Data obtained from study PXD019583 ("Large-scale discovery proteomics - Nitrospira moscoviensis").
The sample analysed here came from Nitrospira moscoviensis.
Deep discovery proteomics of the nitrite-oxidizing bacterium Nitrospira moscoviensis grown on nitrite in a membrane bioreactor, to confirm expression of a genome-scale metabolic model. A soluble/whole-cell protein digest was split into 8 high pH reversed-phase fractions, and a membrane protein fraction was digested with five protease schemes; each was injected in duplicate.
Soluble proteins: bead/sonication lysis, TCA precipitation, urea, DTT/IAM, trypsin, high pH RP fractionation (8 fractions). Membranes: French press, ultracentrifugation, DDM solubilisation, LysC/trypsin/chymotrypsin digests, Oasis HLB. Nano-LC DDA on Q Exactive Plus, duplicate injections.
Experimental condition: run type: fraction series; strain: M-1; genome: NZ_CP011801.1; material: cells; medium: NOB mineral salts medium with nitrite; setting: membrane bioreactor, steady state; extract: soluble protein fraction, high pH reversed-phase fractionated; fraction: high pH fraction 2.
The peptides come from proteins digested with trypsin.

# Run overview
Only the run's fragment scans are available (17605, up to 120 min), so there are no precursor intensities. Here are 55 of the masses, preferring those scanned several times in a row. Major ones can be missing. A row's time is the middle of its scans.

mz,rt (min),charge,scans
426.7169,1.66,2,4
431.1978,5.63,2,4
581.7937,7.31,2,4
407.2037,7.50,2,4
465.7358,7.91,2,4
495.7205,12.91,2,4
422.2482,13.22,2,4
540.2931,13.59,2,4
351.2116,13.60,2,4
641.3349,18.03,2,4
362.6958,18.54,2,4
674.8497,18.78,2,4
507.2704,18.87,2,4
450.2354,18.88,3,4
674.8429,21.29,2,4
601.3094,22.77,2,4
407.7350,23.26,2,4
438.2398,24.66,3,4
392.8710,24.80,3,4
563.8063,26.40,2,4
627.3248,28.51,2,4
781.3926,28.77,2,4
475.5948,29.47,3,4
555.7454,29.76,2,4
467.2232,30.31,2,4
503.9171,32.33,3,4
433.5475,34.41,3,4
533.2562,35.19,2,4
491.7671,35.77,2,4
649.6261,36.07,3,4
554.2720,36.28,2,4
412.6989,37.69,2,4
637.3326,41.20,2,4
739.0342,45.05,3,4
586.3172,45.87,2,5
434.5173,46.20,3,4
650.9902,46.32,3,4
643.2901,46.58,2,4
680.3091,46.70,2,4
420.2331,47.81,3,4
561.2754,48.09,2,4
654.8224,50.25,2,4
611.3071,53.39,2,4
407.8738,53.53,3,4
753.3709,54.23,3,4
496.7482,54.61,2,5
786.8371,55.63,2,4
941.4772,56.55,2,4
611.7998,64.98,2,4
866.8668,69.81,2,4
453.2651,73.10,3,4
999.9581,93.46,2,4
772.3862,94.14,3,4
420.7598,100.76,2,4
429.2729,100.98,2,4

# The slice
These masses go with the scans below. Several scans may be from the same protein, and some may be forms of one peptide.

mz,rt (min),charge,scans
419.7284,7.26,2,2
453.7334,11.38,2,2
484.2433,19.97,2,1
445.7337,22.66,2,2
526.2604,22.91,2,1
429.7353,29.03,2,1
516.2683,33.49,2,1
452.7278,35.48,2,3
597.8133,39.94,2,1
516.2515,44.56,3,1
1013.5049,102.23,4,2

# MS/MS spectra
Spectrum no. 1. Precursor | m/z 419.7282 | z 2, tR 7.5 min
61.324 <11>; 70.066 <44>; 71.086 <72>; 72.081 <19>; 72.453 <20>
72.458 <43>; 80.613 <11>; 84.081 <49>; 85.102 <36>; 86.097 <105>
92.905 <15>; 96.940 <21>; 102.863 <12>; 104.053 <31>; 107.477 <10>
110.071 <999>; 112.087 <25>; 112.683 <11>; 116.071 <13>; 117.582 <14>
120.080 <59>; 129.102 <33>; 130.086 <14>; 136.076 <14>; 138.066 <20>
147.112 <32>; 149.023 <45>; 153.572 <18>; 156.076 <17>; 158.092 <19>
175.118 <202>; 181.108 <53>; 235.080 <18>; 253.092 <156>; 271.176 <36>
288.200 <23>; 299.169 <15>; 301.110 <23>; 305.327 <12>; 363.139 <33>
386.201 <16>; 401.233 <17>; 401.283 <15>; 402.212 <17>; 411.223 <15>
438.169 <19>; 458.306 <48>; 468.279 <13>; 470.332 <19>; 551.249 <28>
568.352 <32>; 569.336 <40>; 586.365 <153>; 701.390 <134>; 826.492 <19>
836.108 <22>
Interpretation: HDQGILR
Confidence: very strong
Competing matches: none
Identified fragments:
110.071 → imm. H
175.118 → y1
253.092 → b2
586.365 → y5
701.390 → y6
86.097 → imm. L/I
458.306 → y4
569.336 → y5-NH3
271.176 → y2-NH3
363.139 → b3-H2O
551.249 → b5
112.087 → imm. R-NH3
301.110 → DQG internal
288.200 → y2
158.092 → y1-NH3
438.169 → b4
235.080 → b2-H2O
299.169 → QGI internal
401.283 → y3

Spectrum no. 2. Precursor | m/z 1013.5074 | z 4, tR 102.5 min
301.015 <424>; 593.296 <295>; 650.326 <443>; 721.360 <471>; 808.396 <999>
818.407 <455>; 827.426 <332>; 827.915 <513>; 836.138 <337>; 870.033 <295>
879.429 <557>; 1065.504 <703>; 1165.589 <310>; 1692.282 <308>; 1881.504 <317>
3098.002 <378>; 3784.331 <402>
Interpretation: unidentified

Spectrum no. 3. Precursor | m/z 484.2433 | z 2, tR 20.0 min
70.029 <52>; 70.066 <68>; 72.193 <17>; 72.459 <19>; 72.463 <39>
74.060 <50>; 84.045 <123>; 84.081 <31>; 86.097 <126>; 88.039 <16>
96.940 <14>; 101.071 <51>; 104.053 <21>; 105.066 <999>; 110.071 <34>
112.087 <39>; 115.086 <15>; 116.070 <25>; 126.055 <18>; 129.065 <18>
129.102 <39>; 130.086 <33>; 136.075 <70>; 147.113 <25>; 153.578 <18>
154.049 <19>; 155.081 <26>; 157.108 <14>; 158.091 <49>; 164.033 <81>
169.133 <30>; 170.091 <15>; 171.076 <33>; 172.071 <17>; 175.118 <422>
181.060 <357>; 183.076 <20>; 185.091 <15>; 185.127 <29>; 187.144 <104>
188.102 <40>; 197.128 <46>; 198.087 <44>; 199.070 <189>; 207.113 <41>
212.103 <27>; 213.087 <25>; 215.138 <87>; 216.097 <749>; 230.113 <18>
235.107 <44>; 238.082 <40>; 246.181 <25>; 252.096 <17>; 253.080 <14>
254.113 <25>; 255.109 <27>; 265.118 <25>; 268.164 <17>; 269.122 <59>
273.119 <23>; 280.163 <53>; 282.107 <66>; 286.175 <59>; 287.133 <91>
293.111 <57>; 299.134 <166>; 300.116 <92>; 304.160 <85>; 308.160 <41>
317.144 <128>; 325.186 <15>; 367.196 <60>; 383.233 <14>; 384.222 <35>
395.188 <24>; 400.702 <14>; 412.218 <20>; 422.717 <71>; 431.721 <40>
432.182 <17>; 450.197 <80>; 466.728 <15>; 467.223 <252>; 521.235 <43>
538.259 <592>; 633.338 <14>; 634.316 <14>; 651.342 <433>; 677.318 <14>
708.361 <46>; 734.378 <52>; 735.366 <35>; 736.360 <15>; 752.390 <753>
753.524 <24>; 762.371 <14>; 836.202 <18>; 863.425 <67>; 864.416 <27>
Interpretation: SQTLAYER
Confidence: very strong
Competing matches: none
Identified fragments:
752.390 → y6
216.097 → b2
538.259 → y4
651.342 → y5
175.118 → y1
467.223 → y3
199.070 → b2-NH3
299.134 → b3-H2O
317.144 → b3
86.097 → imm. L/I
84.045 → imm. E-H2O
187.144 → TL-CO internal
300.116 → b3-NH3
287.133 → y2-NH3
215.138 → TL internal
304.160 → y2
450.197 → y3-NH3
136.075 → imm. Y
863.425 → y7-NH3
286.175 → TLA internal
293.111 → YE internal
734.378 → y6-H2O
101.071 → imm. Q
74.060 → imm. T
158.091 → y1-NH3
197.128 → TL-H2O internal
235.107 → AY internal
198.087 → b2-H2O
521.235 → y4-NH3
207.113 → AY-CO internal
188.102 → a2
431.721 → y7-H2O(2+)
112.087 → imm. R-NH3
735.366 → y6-NH3
185.127 → LA internal
212.103 → QT-H2O internal
265.118 → YE-CO internal
412.218 → b4-H2O
230.113 → QT internal
268.164 → TLA-H2O internal
157.108 → y1-H2O
634.316 → y5-NH3
633.338 → y5-H2O

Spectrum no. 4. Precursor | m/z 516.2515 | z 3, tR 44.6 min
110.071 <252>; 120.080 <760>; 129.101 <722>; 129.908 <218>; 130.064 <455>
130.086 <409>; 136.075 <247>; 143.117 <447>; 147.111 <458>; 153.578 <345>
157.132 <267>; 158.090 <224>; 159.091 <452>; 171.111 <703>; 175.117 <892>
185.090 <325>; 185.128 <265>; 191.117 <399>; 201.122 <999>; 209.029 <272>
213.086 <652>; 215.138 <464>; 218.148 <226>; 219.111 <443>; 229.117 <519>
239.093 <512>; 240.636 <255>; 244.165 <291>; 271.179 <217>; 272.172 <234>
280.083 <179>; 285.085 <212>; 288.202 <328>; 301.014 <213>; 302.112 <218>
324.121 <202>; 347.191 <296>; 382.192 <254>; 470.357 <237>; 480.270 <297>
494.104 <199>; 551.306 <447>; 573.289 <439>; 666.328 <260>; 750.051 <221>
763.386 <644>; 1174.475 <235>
Interpretation: VAVWDPDPDAPAHR at M+1
Confidence: strong
Competing matches: none
Identified fragments:
175.117 → y1
171.111 → b2
763.386 → y7
159.091 → imm. W
143.117 → a2
551.306 → y5
480.270 → y4
666.328 → y6
240.636 → y4(2+)
382.192 → y7(2+)
110.071 → imm. H
158.090 → y1-NH3

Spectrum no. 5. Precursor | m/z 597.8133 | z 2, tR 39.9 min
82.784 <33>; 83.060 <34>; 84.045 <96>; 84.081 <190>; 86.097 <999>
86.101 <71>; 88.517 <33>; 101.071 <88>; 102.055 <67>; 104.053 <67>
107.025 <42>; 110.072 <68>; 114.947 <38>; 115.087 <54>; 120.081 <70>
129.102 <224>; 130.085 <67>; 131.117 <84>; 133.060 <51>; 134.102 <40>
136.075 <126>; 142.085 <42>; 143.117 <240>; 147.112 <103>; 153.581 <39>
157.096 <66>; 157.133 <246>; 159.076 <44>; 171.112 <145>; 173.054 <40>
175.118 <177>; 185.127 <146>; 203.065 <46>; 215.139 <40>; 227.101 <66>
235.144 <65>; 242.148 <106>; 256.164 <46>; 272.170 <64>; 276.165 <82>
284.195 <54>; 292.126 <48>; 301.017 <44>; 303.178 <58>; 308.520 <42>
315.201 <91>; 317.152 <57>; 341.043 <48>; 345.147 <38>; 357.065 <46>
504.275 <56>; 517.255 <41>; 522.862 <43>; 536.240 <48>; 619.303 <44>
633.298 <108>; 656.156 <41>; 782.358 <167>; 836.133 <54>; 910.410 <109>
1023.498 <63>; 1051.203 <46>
Interpretation: AVLQYDETVR at M+1
Confidence: very strong
Competing matches: none
Identified fragments:
86.097 → imm. L/I
143.117 → a2
175.118 → y1
782.358 → y6
171.112 → b2
136.075 → imm. Y
910.410 → y7
84.045 → imm. E-H2O
101.071 → imm. Q
102.055 → imm. E
1023.498 → y8
504.275 → y4
284.195 → b3
619.303 → y5

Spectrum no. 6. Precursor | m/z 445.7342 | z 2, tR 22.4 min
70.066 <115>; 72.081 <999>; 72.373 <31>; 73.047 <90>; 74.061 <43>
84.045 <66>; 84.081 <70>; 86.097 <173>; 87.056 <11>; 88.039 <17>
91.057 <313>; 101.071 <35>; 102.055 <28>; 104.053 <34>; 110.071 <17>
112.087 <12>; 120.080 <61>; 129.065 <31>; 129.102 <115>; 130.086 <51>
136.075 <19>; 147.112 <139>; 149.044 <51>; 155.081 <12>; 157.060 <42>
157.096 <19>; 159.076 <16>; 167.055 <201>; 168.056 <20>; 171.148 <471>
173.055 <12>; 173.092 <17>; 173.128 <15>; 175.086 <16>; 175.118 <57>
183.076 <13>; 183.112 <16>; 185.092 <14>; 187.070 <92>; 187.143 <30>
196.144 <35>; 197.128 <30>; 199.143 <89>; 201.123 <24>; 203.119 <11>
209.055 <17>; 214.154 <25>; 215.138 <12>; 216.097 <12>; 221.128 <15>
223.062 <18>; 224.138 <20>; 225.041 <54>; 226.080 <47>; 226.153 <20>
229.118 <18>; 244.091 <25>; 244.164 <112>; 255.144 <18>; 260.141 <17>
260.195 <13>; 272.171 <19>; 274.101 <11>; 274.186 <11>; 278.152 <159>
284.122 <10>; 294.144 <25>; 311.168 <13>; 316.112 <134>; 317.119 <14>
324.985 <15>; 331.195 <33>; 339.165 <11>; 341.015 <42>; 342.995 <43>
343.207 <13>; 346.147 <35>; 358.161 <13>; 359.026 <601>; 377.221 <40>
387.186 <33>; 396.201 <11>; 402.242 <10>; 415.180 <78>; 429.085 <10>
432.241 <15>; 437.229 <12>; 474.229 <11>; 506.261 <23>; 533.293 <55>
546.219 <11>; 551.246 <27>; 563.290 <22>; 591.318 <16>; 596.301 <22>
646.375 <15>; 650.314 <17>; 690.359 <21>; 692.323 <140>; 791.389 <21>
Interpretation: VVGEEVMK
Confidence: very strong
Competing matches: none
Identified fragments:
72.081 → imm. V
171.148 → a2
278.152 → y2
692.323 → y6
147.112 → y1
316.112 → GEE internal
129.102 → y1-H2O
199.143 → b2
415.180 → VGEE internal
84.081 → imm. K-NH3
84.045 → imm. E-H2O
130.086 → y1-NH3
377.221 → y3
104.053 → imm. M
102.055 → imm. E
506.261 → y4
791.389 → y7
260.141 → y2-H2O
358.161 → EEV internal
396.201 → y7(2+)

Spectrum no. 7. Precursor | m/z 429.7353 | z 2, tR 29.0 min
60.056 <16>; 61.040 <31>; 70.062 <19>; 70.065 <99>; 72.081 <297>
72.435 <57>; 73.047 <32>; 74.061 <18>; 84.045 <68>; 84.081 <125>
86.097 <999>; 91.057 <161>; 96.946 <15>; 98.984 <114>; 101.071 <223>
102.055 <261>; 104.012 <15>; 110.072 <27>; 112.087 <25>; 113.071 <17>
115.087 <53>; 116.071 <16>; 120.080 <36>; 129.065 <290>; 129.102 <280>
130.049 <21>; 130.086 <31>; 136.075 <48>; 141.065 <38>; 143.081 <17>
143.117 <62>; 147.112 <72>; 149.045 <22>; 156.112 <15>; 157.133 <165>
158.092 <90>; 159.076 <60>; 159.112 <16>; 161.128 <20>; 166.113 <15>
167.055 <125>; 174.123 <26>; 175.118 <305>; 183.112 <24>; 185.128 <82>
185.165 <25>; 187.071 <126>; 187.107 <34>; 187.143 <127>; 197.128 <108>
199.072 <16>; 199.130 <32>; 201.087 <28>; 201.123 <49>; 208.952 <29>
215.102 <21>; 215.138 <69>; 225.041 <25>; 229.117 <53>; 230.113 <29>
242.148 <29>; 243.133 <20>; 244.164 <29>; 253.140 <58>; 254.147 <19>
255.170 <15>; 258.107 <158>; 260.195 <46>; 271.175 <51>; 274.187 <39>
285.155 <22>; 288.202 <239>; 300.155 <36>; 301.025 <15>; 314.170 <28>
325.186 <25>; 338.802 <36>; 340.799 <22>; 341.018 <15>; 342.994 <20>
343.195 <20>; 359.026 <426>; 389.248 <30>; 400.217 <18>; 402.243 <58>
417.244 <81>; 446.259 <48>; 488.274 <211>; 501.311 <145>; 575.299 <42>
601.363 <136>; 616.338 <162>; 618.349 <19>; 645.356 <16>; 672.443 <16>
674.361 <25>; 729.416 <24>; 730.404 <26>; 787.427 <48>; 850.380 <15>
Interpretation: AGELAELR
Confidence: very strong
Competing matches: none
Identified fragments:
86.097 → imm. L/I
175.118 → y1
129.065 → b2
102.055 → imm. E
288.202 → y2
101.071 → a2
258.107 → b3
601.363 → y5
158.092 → y1-NH3
417.244 → y3
84.045 → imm. E-H2O
271.175 → y2-NH3
787.427 → y7
300.155 → GEL internal
230.113 → a3
314.170 → ELA internal
730.404 → y6
112.087 → imm. R-NH3
400.217 → y3-NH3
Likely also present: GALDVQVR (2+), giving b3 242.148, y2 274.187, y3 402.243, y4 501.311, y5 616.338, y6 729.416

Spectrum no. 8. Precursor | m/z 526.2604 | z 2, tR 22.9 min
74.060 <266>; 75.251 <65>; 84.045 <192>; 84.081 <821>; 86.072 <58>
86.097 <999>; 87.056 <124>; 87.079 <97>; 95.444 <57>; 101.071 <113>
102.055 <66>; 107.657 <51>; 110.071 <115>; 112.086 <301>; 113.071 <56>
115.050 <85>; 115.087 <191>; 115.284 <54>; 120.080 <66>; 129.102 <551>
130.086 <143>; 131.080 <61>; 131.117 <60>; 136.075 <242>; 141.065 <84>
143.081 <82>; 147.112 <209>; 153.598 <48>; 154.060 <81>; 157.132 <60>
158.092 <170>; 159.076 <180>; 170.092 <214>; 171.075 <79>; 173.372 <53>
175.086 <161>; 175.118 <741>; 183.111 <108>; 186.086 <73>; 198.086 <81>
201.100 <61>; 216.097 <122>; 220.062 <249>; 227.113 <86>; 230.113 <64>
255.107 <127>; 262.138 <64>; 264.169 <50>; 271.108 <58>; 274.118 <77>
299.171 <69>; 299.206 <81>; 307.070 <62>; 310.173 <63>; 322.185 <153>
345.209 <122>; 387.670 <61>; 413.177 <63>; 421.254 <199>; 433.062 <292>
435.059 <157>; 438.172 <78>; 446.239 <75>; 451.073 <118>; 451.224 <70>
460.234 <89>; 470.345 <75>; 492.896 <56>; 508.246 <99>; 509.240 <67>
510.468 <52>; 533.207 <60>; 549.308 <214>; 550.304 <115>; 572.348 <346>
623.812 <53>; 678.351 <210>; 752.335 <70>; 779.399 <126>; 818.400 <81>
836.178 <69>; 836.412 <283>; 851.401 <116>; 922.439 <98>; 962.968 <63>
Interpretation: GGTGTEQVFR
Confidence: very strong
Competing matches: none
Identified fragments:
175.118 → y1
112.086 → imm. R-NH3
836.412 → y7
74.060 → imm. T
549.308 → y4
678.351 → y5
421.254 → y3
84.045 → imm. E-H2O
158.092 → y1-NH3
322.185 → y2
255.107 → b4-H2O
779.399 → y6
87.056 → a2
216.097 → b3
101.071 → imm. Q
460.234 → y8-H2O(2+)
115.050 → b2
198.086 → b3-H2O
818.400 → y7-H2O
102.055 → imm. E
120.080 → imm. F

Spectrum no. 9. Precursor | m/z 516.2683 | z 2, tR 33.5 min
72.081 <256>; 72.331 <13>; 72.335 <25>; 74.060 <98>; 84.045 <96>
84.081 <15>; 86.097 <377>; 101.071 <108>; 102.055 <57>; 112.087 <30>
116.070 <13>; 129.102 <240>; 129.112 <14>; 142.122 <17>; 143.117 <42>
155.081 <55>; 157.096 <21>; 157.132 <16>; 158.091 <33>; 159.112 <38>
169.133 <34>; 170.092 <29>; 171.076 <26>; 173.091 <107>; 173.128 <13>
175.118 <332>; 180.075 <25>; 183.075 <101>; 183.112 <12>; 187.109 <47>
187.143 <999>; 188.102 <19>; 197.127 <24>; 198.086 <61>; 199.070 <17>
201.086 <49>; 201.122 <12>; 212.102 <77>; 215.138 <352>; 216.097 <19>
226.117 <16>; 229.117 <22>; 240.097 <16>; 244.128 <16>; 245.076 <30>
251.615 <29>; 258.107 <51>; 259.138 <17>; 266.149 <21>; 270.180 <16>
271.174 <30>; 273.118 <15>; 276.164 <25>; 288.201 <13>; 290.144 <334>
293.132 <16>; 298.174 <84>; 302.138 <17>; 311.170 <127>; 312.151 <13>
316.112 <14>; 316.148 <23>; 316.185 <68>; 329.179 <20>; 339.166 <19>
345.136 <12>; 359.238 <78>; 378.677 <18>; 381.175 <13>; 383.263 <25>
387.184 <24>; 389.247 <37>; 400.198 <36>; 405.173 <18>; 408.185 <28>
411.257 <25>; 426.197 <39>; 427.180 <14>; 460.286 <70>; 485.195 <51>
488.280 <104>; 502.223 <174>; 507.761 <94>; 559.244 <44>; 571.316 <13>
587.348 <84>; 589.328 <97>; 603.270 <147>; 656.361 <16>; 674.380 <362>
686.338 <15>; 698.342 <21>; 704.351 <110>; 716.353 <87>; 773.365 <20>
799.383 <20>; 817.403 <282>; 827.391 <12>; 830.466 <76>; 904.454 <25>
Interpretation: TLTLTPDDR
Confidence: very strong
Competing matches: none
Identified fragments:
187.143 → a2
86.097 → imm. L/I
215.138 → b2
290.144 → y2
175.118 → y1
817.403 → y7
502.223 → y4
603.270 → y5
74.060 → a1
507.761 → parent-NH3(2+)
716.353 → y6
298.174 → b3-H2O
316.185 → b3
485.195 → y4-NH3
400.198 → y7-H2O(2+)
158.091 → y1-NH3
112.087 → imm. R-NH3
251.615 → y4(2+)
411.257 → b4-H2O
197.127 → b2-H2O
698.342 → y6-H2O
799.383 → y7-H2O
405.173 → y3
302.138 → y5(2+)
293.132 → y5-H2O(2+)
273.118 → y2-NH3
129.112 → imm. R
Likely also present: QSIDEALTR (2+), giving b2 216.097, y2 276.164, b3 329.179, y3 389.247, y4 460.286, y5 589.328, y6 704.351

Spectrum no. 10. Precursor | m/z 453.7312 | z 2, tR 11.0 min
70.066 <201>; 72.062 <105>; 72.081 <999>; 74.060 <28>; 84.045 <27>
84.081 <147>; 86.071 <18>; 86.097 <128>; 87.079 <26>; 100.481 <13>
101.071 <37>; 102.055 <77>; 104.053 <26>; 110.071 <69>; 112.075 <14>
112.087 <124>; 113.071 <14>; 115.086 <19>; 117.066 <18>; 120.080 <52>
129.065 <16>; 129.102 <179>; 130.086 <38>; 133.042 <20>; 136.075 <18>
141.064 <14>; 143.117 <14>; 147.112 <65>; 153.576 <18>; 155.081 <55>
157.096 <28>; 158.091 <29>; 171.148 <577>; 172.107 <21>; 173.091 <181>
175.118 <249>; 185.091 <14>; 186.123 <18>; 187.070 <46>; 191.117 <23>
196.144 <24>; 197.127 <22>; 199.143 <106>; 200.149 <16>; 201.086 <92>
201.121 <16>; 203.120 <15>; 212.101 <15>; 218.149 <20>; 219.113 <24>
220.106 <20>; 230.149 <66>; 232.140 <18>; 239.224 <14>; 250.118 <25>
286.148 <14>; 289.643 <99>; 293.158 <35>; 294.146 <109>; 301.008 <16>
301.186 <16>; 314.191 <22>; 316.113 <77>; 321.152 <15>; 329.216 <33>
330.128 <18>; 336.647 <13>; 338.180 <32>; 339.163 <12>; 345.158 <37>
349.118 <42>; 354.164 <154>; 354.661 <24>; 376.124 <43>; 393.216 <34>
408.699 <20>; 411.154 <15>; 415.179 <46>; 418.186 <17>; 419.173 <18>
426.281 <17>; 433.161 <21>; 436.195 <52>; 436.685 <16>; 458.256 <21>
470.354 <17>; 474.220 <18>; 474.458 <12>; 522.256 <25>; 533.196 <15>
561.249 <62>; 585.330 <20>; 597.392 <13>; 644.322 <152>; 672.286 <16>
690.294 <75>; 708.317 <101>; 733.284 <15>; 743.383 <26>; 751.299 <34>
Compared with scan 6, this peptide measures about 15.99 Da heavier. Shared peaks include scan 6's b2 and y1. Moved by the same mass: scan 6's y2 to 294.146, y3 to 393.216, y4 to 522.256, y6 to 708.317.
Interpretation: VVGEEVM(+15.99)K
Confidence: strong
Competing matches: none
Identified fragments:
72.081 → imm. V
171.148 → a2
129.102 → y1-H2O
644.322 → y6-CH4SO
84.081 → imm. K-NH3
294.146 → y2
199.143 → b2
708.317 → y6
102.055 → imm. E
316.113 → GEE internal
230.149 → y2-CH4SO
147.112 → y1
415.179 → VGEE internal
130.086 → y1-NH3
393.216 → y3
329.216 → y3-CH4SO
84.045 → imm. E-H2O
104.053 → imm. M
522.256 → y4
354.661 → y6(2+)
458.256 → y4-CH4SO

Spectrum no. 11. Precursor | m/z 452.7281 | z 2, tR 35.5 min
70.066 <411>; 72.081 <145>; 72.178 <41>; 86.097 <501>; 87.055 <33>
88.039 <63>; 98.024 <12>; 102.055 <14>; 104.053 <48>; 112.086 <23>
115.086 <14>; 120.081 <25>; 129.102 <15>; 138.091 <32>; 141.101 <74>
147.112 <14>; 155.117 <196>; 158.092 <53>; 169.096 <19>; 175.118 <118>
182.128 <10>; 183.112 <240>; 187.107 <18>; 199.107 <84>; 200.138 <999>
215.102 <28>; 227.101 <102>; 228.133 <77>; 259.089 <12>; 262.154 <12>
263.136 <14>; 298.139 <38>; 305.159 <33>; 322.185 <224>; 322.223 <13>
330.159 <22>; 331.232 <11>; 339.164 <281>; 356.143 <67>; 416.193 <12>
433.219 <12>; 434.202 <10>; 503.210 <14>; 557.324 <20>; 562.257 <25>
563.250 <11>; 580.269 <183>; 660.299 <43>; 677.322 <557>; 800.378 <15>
Interpretation: NLPEEFR
Confidence: very strong
Competing matches: none
Identified fragments:
200.138 → a2
677.322 → y5
86.097 → imm. L/I
70.066 → imm. P
339.164 → y5(2+)
322.185 → y2
580.269 → y4
175.118 → y1
227.101 → PE internal
199.107 → PE-CO internal
228.133 → b2
356.143 → PEE internal
158.092 → y1-NH3
660.299 → y5-NH3
305.159 → y2-NH3
87.055 → a1
562.257 → y4-H2O
120.081 → imm. F
112.086 → imm. R-NH3
330.159 → y5-H2O(2+)
503.210 → PEEF internal
102.055 → imm. E
433.219 → y3-H2O
259.089 → EE internal
434.202 → y3-NH3

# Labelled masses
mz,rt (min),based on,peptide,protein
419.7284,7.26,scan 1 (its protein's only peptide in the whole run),HDQGILR,purK (rests on one peptide)
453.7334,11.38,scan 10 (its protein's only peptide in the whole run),VVGEEVM(+15.99)K,nrdR (rests on one peptide)
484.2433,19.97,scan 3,SQTLAYER,Nucleotidyltransferase (A0A0K2GF74)
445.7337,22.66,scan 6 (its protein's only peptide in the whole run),VVGEEVMK,nrdR (rests on one peptide)
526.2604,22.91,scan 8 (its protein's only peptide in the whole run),GGTGTEQVFR,Histidine kinase (A0A0K2G8H5) (rests on one peptide)
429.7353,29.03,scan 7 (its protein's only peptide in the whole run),AGELAELR,"Toxin-antitoxin system, toxin component, PIN family (A0A0K2GBK9) (rests on one peptide)"
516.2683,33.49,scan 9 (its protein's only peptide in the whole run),TLTLTPDDR,Uncharacterized protein (A0A0K2GBC2) (rests on one peptide)
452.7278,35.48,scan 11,NLPEEFR,Nucleotidyltransferase (A0A0K2GF74)
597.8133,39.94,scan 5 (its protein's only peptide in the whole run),AVLQYDETVR at M+1,Uncharacterized protein (A0A0K2GDA5) (rests on one peptide)
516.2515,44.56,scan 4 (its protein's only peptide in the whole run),VAVWDPDPDAPAHR at M+1,purK (rests on one peptide)
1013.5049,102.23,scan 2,unlabelled,-

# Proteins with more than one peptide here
- Scans 1 and 4: 2 peptides of N5-carboxyaminoimidazole ribonucleotide synthase (purK, A0A0K2GJ53). These scans cover residues 25-38 and 209-215 of its 377 residues.
- Scans 3 and 11: 2 peptides of Nucleotidyltransferase (NITMOv2_3209, A0A0K2GF74). These scans cover residues 23-30 and 54-60 of its 114 residues.